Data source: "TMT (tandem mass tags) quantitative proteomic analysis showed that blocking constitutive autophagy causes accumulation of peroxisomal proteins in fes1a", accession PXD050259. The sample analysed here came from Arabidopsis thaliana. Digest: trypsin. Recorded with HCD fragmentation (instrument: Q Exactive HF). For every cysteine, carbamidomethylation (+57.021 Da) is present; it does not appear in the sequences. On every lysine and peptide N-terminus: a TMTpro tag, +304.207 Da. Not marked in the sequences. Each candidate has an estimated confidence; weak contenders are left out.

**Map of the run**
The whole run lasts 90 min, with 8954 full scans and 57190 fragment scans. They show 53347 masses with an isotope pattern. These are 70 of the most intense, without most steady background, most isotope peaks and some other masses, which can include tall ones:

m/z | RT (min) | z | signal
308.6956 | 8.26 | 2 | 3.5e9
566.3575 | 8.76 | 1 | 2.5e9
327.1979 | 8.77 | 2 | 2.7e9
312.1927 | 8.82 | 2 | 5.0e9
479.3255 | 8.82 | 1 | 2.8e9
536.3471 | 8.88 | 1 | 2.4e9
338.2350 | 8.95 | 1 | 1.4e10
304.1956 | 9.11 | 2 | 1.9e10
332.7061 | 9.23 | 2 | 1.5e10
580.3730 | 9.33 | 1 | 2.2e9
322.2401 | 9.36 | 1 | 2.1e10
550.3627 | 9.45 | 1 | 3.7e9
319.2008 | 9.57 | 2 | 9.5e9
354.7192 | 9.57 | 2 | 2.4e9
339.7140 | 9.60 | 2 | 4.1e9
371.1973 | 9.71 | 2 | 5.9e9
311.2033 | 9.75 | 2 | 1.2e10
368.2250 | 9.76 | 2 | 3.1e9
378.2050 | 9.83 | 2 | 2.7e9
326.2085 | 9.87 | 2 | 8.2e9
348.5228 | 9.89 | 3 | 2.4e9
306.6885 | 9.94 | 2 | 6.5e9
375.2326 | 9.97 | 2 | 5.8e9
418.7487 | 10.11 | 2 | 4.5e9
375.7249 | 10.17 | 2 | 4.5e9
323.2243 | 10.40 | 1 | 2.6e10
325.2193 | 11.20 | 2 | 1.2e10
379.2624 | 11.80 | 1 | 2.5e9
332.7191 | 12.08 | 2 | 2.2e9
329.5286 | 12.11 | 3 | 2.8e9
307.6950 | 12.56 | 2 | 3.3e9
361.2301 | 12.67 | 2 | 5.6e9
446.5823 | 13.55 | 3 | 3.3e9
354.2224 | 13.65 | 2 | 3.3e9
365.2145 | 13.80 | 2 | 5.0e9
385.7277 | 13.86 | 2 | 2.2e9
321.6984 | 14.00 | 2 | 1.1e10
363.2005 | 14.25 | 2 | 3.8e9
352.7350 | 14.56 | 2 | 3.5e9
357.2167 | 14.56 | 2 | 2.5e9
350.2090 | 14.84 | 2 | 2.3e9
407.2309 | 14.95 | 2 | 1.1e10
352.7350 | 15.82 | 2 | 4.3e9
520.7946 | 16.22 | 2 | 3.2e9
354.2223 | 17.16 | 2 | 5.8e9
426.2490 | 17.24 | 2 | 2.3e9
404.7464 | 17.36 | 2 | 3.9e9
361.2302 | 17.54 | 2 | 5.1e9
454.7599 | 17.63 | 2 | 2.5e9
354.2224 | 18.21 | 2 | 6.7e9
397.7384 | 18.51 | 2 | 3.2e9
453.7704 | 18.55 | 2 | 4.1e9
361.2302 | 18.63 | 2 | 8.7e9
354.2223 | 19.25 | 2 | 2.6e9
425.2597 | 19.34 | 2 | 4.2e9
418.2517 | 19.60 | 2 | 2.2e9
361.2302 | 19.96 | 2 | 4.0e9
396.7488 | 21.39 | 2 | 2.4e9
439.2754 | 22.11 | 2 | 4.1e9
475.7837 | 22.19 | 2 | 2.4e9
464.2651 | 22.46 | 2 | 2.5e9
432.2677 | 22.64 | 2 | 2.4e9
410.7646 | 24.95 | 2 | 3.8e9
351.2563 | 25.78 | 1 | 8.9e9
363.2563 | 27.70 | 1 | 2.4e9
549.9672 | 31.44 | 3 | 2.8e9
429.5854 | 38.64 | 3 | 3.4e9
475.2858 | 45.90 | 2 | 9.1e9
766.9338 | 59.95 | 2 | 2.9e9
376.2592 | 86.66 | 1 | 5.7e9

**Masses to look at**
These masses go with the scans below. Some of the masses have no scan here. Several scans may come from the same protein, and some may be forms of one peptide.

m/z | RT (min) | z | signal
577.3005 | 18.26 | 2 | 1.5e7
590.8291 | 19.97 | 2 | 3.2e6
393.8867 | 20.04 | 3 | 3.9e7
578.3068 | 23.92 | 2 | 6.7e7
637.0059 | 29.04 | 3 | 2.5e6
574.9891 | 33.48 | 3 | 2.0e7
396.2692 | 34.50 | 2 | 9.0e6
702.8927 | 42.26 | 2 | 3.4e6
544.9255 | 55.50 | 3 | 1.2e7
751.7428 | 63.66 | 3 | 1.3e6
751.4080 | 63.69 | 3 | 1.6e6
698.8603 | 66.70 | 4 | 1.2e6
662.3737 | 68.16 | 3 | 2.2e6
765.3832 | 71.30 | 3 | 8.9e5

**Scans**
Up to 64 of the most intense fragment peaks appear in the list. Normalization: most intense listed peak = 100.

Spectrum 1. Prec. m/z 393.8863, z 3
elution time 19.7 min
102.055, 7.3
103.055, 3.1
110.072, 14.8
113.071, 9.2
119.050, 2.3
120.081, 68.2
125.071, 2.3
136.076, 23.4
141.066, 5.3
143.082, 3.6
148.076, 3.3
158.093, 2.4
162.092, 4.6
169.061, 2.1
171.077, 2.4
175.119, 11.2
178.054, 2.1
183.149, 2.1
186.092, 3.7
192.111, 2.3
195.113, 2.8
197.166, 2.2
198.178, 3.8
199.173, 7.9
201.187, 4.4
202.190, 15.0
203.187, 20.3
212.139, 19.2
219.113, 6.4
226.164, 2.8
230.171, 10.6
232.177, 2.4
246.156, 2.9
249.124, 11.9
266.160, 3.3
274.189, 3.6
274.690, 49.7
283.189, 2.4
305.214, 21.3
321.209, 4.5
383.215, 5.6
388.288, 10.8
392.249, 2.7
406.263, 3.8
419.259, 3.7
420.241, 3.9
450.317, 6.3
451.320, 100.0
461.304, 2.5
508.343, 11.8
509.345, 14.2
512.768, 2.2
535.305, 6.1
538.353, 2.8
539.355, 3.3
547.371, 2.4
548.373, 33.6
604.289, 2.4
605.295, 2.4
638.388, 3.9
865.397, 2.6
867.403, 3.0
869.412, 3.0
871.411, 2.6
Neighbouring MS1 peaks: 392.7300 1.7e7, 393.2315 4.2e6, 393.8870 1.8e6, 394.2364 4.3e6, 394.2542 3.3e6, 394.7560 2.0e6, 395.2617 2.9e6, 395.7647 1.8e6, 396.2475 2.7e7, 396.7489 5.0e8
Peptide: TEYVHAR (fairly high)
From: Glycine--tRNA ligase, chloroplastic/mitochondrial 2 (EDD1, Q8L785)
Annotated peaks: 102.055 -> immonium E | 110.072 -> immonium H | 136.076 -> immonium Y | 158.093 -> y1-NH3 | 175.119 -> y1 | 192.111 -> y3 2+ | 246.156 -> y2 | 305.214 -> intact tag | 383.215 -> y3 | 406.263 -> b1 | 535.305 -> b2

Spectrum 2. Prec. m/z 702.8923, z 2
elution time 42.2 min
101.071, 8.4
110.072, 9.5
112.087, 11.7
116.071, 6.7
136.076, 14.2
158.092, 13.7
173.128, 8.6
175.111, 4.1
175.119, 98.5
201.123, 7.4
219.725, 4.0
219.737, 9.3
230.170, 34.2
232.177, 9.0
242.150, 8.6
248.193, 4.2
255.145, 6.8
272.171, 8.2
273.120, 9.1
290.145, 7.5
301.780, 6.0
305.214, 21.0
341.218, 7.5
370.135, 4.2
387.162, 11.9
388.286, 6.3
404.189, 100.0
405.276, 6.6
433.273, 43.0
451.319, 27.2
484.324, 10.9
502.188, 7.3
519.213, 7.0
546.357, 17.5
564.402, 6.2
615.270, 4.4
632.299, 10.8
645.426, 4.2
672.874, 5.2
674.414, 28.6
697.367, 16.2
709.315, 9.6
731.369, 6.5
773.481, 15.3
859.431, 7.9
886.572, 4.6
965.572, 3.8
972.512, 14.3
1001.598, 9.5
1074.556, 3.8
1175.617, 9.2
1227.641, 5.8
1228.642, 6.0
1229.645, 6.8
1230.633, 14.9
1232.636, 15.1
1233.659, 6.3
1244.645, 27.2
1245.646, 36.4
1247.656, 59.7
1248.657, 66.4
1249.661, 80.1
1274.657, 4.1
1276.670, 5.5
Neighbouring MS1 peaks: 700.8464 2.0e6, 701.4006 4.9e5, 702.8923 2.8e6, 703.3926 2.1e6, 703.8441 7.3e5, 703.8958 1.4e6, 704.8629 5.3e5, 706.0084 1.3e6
Peptide: QIQVIDNDR (high)
From: At1g75700 (At1g75510, Q9LQZ4)
Annotated peaks: 101.071 -> immonium Q | 112.087 -> immonium R-NH3 | 158.092 -> y1-NH3 | 175.119 -> y1 | 242.150 -> internal IQ | 273.120 -> y2-NH3 | 290.145 -> y2 | 305.214 -> intact tag | 341.218 -> internal IQV | 387.162 -> y3-NH3 | 404.189 -> y3 | 405.276 -> a1 | 433.273 -> b1 | 502.188 -> y4-NH3 | 519.213 -> y4 | 546.357 -> b2 | 615.270 -> y5-NH3 | 632.299 -> y5 | 674.414 -> b3 | 731.369 -> y6 | 773.481 -> b4 | 859.431 -> y7 | 886.572 -> b5 | 972.512 -> y8 | 1001.598 -> b6

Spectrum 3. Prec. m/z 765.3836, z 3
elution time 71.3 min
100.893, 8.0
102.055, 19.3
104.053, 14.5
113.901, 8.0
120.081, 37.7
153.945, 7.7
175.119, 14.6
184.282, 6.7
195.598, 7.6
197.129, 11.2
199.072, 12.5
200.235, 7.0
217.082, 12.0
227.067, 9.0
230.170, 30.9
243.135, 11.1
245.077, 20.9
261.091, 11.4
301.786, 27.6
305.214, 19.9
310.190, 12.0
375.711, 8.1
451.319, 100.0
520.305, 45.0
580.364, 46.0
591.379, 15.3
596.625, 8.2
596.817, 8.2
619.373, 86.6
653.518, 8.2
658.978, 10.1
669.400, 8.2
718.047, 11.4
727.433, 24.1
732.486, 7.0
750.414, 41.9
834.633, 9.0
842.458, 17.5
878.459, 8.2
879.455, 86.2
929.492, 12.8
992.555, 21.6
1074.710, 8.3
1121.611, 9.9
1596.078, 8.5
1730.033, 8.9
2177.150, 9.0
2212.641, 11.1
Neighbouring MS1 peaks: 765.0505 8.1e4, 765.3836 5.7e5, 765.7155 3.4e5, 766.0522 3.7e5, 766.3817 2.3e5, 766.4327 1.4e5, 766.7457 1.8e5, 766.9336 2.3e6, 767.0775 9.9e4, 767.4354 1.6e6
Peptide: SQVMELEDESDFEK (high)
From: Uncharacterized protein (DL4070W, F4JKZ9)
Annotated peaks: 102.055 -> immonium E | 104.053 -> immonium M | 120.081 -> immonium F | 199.072 -> internal ES-H2O | 217.082 -> internal ES | 227.067 -> internal ED-H2O | 243.135 -> internal EL | 245.077 -> internal ED | 261.091 -> internal ME | 305.214 -> intact tag | 451.319 -> y1 | 520.305 -> b2 | 580.364 -> y2 | 591.379 -> a3 | 619.373 -> b3 | 727.433 -> y3 | 750.414 -> b4 | 842.458 -> y4 | 879.455 -> b5 | 929.492 -> y5

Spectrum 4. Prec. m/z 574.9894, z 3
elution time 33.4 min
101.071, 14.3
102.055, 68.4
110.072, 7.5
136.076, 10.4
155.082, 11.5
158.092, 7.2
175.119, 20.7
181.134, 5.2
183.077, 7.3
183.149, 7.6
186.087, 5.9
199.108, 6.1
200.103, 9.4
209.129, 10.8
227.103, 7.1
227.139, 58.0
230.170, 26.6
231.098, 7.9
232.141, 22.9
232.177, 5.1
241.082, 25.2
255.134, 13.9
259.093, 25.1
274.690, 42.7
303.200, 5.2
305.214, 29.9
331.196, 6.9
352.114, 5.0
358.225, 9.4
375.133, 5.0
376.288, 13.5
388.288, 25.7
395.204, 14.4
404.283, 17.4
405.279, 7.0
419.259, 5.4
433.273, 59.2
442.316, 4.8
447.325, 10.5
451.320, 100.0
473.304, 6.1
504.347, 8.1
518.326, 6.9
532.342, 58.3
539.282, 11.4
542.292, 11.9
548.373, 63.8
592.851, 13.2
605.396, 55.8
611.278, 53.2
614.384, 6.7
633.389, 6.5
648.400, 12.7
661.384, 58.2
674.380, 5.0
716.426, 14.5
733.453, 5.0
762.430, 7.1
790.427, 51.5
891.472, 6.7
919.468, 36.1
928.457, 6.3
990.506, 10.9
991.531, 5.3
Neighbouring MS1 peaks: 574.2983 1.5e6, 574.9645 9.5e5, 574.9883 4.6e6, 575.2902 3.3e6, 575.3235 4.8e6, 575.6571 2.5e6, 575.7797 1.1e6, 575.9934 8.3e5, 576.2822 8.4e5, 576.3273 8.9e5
Peptide: QVEEEAQGPK (high)
From: At4g14930 (DL3505W, Q8LAM2)
Annotated peaks: 101.071 -> immonium Q | 102.055 -> immonium E | 155.082 -> internal GP | 158.092 -> internal QG-CO | 186.087 -> internal QG | 200.103 -> internal AQ | 231.098 -> internal EE-CO | 241.082 -> internal EE-H2O | 259.093 -> internal EE | 274.690 -> y2 2+ | 303.200 -> y3 2+ | 305.214 -> intact tag | 405.279 -> a1 | 433.273 -> b1 | 451.320 -> y1 | 504.347 -> a2 | 532.342 -> b2 | 548.373 -> y2 | 605.396 -> y3 | 633.389 -> a3 | 661.384 -> b3 | 716.426 -> y4-NH3 | 733.453 -> y4 | 762.430 -> a4 | 790.427 -> b4 | 891.472 -> a5 | 919.468 -> b5 | 990.506 -> b6

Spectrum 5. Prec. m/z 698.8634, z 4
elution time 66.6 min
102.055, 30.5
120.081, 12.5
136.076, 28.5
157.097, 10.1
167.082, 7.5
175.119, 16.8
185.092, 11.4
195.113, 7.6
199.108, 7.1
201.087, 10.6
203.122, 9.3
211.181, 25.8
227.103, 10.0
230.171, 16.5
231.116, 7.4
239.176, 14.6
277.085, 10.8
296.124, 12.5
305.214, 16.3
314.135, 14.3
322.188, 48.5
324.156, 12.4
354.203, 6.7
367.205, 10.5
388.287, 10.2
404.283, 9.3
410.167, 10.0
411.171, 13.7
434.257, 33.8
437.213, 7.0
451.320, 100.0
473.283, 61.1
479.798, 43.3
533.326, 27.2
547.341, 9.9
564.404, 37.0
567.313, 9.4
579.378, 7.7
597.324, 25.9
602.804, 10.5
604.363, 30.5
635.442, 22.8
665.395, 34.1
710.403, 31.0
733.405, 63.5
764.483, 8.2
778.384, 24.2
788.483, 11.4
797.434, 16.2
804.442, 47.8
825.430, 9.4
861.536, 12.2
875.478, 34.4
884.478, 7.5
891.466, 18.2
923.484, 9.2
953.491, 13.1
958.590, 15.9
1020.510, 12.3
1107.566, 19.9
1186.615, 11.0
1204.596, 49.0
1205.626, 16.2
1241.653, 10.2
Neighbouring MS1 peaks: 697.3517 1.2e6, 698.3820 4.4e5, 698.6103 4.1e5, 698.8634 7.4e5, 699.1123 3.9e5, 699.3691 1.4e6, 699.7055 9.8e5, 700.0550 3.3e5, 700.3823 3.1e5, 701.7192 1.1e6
Peptide: EYLSSTGSGIM(ox)EEEPPEALK picked at isotope +1 (high)
From: Uncharacterized protein (DL4070W, F4JKZ9)
Annotated peaks: 102.055 -> immonium E | 136.076 -> immonium Y | 305.214 -> intact tag | 324.156 -> internal EPP | 434.257 -> b1 | 451.320 -> y1 | 479.798 -> y6 2+ | 564.404 -> y2 | 597.324 -> b2 | 635.442 -> y3 | 710.403 -> b3 | 764.483 -> y4 | 797.434 -> b4 | 861.536 -> y5 | 958.590 -> y6

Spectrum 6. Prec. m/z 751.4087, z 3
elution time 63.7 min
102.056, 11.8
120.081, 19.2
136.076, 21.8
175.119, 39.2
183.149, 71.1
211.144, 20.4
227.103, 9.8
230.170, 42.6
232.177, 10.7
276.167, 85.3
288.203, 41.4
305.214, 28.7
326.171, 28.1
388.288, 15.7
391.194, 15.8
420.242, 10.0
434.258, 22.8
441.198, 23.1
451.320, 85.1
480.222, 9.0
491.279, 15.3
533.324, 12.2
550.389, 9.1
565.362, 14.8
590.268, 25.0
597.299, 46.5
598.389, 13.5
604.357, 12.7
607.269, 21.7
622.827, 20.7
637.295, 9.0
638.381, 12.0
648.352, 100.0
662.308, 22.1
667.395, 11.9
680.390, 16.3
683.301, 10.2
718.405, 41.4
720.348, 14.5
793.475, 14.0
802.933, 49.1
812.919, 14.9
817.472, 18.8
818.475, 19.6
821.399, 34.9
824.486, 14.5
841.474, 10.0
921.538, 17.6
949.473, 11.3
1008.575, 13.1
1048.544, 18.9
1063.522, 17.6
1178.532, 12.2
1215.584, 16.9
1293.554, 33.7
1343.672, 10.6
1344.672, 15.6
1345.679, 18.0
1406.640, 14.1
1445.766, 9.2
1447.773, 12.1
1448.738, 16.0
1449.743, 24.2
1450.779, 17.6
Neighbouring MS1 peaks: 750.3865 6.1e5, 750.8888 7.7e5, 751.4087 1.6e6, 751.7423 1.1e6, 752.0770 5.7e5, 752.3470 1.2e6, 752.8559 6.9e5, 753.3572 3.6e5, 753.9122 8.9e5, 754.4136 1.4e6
Peptide: EVDPLRDDSPPEFK (high)
From: At1g75700 (At1g75510, Q9LQZ4)
Annotated peaks: 102.056 -> immonium E | 120.081 -> immonium F | 305.214 -> intact tag | 326.171 -> internal DPL | 434.258 -> b1 | 451.320 -> y1 | 533.324 -> b2 | 597.299 -> internal PLRDD | 598.389 -> y2 | 622.827 -> b8 2+ | 648.352 -> b3 | 802.933 -> y11 2+ | 824.486 -> y4 | 921.538 -> y5 | 1008.575 -> y6

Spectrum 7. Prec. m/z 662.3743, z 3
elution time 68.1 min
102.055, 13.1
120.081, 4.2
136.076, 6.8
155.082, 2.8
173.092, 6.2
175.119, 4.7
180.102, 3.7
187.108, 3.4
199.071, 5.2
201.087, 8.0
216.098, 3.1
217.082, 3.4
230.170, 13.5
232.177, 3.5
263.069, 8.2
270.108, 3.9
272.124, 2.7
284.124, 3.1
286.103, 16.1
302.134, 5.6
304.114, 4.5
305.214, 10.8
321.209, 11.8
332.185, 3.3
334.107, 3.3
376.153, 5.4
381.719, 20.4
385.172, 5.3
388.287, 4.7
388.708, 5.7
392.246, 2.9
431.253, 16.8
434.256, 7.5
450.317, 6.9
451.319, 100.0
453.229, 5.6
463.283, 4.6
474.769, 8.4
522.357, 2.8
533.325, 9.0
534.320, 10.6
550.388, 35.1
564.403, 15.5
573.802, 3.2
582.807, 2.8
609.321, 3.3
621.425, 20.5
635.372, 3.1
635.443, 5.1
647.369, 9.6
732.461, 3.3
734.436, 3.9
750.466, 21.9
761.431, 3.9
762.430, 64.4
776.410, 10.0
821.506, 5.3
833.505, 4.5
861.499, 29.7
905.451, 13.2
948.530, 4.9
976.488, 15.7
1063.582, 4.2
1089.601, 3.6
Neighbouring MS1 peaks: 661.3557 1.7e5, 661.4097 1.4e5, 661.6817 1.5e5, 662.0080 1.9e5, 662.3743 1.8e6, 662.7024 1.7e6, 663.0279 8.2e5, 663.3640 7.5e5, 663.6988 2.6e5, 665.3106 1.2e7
Peptide: SAAEVVSDTAEAVK (high)
From: hypothetical protein (AN1_LOCUS1815, A0A654EBA5)
Annotated peaks: 102.055 -> immonium E | 155.082 -> internal TA-H2O | 173.092 -> internal TA | 187.108 -> internal VS | 199.071 -> internal DT-H2O | 201.087 -> internal AE | 217.082 -> internal DT | 272.124 -> internal AAE | 284.124 -> internal VSD-H2O | 286.103 -> internal SDT-H2O | 302.134 -> internal VSD | 304.114 -> internal SDT | 305.214 -> intact tag | 392.246 -> b1 | 451.319 -> y1 | 463.283 -> b2 | 534.320 -> b3 | 550.388 -> y2 | 621.425 -> y3 | 732.461 -> y4-H2O | 734.436 -> a5 | 750.466 -> y4 | 762.430 -> b5 | 821.506 -> y5 | 833.505 -> a6 | 861.499 -> b6 | 948.530 -> b7

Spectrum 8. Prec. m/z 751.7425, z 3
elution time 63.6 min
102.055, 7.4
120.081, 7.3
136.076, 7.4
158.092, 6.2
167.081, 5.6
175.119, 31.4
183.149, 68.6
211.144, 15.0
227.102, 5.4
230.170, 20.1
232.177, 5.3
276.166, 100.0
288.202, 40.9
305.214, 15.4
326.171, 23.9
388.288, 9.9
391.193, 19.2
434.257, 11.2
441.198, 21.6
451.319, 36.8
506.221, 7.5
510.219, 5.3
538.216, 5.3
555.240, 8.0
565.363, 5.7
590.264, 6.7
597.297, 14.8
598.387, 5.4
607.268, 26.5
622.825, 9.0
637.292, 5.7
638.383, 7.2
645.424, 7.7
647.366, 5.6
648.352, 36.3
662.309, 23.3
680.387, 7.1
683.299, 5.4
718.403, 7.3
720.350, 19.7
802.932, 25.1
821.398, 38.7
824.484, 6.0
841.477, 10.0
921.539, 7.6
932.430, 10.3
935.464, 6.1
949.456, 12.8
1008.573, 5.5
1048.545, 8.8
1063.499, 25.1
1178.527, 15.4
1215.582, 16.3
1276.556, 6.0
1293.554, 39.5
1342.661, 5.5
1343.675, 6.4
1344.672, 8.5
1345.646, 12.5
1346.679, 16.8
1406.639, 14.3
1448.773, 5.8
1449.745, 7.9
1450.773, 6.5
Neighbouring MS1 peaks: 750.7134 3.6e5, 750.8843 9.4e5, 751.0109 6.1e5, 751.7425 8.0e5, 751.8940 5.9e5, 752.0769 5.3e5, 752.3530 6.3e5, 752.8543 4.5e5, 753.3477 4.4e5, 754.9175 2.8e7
Peptide: EVDPLRDDSPPEFK picked at isotope +1 (high)
From: At1g75700 (At1g75510, Q9LQZ4)
Annotated peaks: 102.055 -> immonium E | 120.081 -> immonium F | 305.214 -> intact tag | 434.257 -> b1 | 451.319 -> y1 | 598.387 -> y2 | 622.825 -> b8 2+ | 648.352 -> b3 | 802.932 -> y11 2+ | 824.484 -> y4 | 921.539 -> y5 | 1008.573 -> y6

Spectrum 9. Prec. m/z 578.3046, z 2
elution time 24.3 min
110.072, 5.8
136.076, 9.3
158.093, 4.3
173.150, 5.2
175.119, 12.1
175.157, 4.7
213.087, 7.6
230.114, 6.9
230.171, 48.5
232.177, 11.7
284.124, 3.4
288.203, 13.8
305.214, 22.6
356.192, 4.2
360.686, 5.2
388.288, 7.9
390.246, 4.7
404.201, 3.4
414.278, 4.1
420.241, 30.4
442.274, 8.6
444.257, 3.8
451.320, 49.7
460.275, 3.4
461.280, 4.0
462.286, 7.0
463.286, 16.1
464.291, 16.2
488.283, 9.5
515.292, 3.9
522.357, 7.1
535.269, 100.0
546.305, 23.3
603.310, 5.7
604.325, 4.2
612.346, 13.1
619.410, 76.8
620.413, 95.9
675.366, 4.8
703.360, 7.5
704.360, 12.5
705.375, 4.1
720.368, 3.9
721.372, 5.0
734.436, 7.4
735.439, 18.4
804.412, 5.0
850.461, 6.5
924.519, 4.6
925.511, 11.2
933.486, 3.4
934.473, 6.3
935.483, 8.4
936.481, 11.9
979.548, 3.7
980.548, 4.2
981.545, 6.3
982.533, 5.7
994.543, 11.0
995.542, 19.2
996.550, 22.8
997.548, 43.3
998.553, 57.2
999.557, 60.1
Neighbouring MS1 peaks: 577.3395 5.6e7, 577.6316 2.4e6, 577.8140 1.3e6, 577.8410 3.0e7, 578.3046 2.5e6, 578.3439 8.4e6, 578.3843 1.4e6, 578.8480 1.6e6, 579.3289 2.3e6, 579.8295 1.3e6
Peptide: none found

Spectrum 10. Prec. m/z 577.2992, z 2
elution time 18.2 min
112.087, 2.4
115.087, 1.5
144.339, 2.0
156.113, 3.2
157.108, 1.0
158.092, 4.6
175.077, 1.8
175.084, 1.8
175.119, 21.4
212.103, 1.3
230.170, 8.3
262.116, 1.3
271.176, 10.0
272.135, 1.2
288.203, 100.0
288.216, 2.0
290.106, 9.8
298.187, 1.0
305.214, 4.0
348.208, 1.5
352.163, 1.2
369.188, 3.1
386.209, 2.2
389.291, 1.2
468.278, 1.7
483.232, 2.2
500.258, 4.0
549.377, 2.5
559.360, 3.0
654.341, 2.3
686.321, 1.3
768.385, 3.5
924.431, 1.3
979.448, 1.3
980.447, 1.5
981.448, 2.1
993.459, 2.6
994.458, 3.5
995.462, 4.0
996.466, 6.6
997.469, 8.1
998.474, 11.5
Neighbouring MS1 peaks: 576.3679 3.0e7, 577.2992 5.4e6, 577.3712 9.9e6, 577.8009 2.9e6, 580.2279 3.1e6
Peptide: YGENPNR (fairly high)
From: Glycine--tRNA ligase, chloroplastic/mitochondrial 2 (EDD1, Q8L785)
Annotated peaks: 112.087 -> immonium R-NH3 | 157.108 -> y1-H2O | 158.092 -> y1-NH3 | 175.119 -> y1 | 272.135 -> y2-NH3 | 305.214 -> intact tag | 369.188 -> y3-NH3 | 468.278 -> b1 | 483.232 -> y4-NH3 | 500.258 -> y4 | 654.341 -> b3 | 686.321 -> y6 | 768.385 -> b4

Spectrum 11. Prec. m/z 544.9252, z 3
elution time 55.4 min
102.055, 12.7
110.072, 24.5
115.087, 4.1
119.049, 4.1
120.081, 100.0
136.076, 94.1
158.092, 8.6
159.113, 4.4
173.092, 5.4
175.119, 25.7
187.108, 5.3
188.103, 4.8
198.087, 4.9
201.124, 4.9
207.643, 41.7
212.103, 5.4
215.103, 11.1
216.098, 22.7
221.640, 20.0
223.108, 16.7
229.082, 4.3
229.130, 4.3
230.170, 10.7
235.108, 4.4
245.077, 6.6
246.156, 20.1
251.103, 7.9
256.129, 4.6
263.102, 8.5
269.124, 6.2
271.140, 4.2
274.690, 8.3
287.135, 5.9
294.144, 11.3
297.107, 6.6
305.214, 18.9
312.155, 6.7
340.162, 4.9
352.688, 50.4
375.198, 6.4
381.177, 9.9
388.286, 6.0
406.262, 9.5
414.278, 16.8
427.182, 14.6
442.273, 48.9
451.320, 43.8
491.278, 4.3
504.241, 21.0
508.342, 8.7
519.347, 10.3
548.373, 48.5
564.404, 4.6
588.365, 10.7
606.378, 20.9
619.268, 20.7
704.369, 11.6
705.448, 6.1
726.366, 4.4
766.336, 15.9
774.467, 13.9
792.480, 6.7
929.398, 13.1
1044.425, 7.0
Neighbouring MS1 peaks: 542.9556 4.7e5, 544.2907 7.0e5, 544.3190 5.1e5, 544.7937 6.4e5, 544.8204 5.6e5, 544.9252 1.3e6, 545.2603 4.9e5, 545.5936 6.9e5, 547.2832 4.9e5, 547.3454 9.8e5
Peptide: HFDYFDEEAR (high)
From: Glycine--tRNA ligase, chloroplastic/mitochondrial 2 (EDD1, Q8L785)
Annotated peaks: 102.055 -> immonium E | 110.072 -> immonium H | 120.081 -> immonium F | 136.076 -> immonium Y | 158.092 -> y1-NH3 | 175.119 -> y1 | 188.103 -> y3 2+ | 221.640 -> b1 2+ | 229.130 -> y2-NH3 | 235.108 -> internal FD-CO | 245.077 -> internal DE | 246.156 -> y2 | 263.102 -> internal FD | 305.214 -> intact tag | 352.688 -> b3 2+ | 375.198 -> y3 | 414.278 -> a1 | 442.273 -> b1 | 504.241 -> y4 | 619.268 -> y5 | 704.369 -> b3 | 766.336 -> y6 | 929.398 -> y7 | 1044.425 -> y8

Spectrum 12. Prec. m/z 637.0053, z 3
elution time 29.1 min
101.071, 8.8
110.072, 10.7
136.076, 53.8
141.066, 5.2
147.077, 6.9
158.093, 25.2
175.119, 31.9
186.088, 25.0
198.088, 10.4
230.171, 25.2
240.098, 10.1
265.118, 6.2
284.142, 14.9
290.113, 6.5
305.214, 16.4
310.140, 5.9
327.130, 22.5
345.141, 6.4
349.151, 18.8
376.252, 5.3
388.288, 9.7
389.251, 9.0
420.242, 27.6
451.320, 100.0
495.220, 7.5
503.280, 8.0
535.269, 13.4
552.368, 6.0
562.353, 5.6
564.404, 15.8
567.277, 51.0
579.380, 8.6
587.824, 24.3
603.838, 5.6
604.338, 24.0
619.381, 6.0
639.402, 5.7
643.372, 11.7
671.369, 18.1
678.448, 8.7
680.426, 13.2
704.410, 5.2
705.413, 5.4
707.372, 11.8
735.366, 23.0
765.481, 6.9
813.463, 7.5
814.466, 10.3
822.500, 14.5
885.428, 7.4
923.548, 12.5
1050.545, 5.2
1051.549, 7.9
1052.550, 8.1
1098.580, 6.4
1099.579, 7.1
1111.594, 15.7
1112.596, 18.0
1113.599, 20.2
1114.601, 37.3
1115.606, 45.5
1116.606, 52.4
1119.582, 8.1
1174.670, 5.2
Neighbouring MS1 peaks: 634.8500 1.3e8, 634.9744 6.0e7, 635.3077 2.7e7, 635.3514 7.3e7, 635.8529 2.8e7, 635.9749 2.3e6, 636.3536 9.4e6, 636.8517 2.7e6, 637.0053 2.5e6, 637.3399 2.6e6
Peptide: DM(ox)PAPPDGQTQK (high)
From: Hyperosmolality-gated Ca2+ permeable channel 3.1 (OSCA3.1, Q9C8G5)
Annotated peaks: 101.071 -> immonium Q | 305.214 -> intact tag | 310.140 -> internal PPD | 420.242 -> b1 | 451.320 -> y1 | 495.220 -> internal PPDGQ | 503.280 -> b2-CH4SO | 562.353 -> y2-NH3 | 567.277 -> b2 | 579.380 -> y2 | 587.824 -> y8 2+ | 671.369 -> b4-CH4SO | 680.426 -> y3 | 707.372 -> a4 | 735.366 -> b4

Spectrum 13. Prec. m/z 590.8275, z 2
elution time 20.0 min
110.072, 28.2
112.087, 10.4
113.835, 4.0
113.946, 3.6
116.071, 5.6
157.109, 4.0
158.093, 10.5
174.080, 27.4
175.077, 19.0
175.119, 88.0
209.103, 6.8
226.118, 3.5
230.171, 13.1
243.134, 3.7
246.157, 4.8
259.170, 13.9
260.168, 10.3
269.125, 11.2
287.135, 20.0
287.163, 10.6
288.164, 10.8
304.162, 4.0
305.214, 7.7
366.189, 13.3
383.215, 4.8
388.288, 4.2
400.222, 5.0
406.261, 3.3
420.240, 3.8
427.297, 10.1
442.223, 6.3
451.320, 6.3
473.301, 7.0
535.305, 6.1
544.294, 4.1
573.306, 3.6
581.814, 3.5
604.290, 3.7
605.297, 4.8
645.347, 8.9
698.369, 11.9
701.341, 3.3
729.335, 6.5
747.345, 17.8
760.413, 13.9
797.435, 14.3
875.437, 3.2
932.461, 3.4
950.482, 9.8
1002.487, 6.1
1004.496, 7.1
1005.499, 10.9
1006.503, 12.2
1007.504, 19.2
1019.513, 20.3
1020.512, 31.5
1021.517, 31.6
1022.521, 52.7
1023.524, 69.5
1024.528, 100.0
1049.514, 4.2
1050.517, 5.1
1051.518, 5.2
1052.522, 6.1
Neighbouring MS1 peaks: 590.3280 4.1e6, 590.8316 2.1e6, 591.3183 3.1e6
Peptide: TEYVHAR picked at isotope +1 (high)
From: Glycine--tRNA ligase, chloroplastic/mitochondrial 2 (EDD1, Q8L785)
Annotated peaks: 110.072 -> immonium H | 112.087 -> immonium R-NH3 | 157.109 -> y1-H2O | 158.093 -> y1-NH3 | 175.119 -> y1 | 246.157 -> y2 | 305.214 -> intact tag | 366.189 -> y3-NH3 | 383.215 -> y3 | 406.261 -> b1 | 535.305 -> b2 | 581.814 -> parent-NH3 2+ | 645.347 -> y5 | 698.369 -> b3 | 797.435 -> b4

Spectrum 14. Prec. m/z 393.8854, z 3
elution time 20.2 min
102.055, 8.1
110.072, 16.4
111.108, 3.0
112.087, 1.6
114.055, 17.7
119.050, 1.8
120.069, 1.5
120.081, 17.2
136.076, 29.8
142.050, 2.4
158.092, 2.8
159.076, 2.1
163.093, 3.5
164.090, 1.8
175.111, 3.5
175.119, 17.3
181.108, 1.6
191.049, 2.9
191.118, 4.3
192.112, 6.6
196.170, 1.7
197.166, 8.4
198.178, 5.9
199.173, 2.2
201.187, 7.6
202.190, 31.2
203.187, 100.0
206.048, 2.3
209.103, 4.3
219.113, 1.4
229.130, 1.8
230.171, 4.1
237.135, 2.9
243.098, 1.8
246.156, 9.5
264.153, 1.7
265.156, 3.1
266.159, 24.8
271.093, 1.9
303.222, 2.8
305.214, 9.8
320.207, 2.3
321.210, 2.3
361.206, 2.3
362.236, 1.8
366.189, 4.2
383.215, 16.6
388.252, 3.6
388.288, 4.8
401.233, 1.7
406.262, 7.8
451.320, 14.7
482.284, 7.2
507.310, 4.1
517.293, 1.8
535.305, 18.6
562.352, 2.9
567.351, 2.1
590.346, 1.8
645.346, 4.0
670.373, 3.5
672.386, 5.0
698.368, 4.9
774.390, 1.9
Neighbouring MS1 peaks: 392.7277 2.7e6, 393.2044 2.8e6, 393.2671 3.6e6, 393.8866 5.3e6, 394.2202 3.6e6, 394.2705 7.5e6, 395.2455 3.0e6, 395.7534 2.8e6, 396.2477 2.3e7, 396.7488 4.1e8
The same precursor as scan 1. The peaks in common include that scan's b1, b2, y1, y2, y3 and y3 2+.
Peptide: TEYVHAR (high)
From: Glycine--tRNA ligase, chloroplastic/mitochondrial 2 (EDD1, Q8L785)
Annotated peaks: 102.055 -> immonium E | 110.072 -> immonium H | 112.087 -> immonium R-NH3 | 136.076 -> immonium Y | 158.092 -> y1-NH3 | 175.119 -> y1 | 192.112 -> y3 2+ | 229.130 -> y2-NH3 | 246.156 -> y2 | 305.214 -> intact tag | 366.189 -> y3-NH3 | 383.215 -> y3 | 406.262 -> b1 | 482.284 -> y4 | 507.310 -> a2 | 517.293 -> b2-H2O | 535.305 -> b2 | 645.346 -> y5 | 670.373 -> a3 | 698.368 -> b3 | 774.390 -> y6

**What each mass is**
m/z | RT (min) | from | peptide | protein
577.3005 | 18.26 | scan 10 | YGENPNR | EDD1
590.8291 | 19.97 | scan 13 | TEYVHAR picked at isotope +1 | EDD1
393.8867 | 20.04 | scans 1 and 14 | TEYVHAR | EDD1
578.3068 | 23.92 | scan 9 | unassigned | -
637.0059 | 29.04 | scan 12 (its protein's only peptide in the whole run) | DM(ox)PAPPDGQTQK | OSCA3.1 (rests on one peptide)
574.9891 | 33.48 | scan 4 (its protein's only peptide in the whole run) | QVEEEAQGPK | At4g14930 (Q8LAM2) (rests on one peptide)
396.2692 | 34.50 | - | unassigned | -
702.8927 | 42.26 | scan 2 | QIQVIDNDR | At1g75700 (Q9LQZ4)
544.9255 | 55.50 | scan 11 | HFDYFDEEAR | EDD1
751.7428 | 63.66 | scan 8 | EVDPLRDDSPPEFK picked at isotope +1 | At1g75700 (Q9LQZ4)
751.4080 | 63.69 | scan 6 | EVDPLRDDSPPEFK | At1g75700 (Q9LQZ4)
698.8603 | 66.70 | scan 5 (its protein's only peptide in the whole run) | EYLSSTGSGIM(ox)EEEPPEALK picked at isotope +1 | Uncharacterized protein (F4JKZ9) (rests on one peptide)
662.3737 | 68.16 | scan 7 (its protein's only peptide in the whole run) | SAAEVVSDTAEAVK | hypothetical protein (A0A654EBA5) (rests on one peptide)
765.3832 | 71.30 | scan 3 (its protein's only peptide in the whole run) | SQVMELEDESDFEK | Uncharacterized protein (F4JKZ9) (rests on one peptide)

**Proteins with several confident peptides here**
- Scans 1, 10, 11, 13 and 14: 3 peptides of Glycine--tRNA ligase, chloroplastic/mitochondrial 2 (EDD1, Q8L785). These scans cover residues 134-140, 282-291 and 493-499 of its 1067 residues.
- Scans 2, 6 and 8: 2 peptides of At1g75700 (At1g75510, Q9LQZ4). These scans cover residues 55-68 and 144-152 of its 261 residues.
- Scans 3 and 5: 2 peptides of Uncharacterized protein (DL4070W, F4JKZ9). These scans cover residues 54-67 and 265-284 of its 289 residues.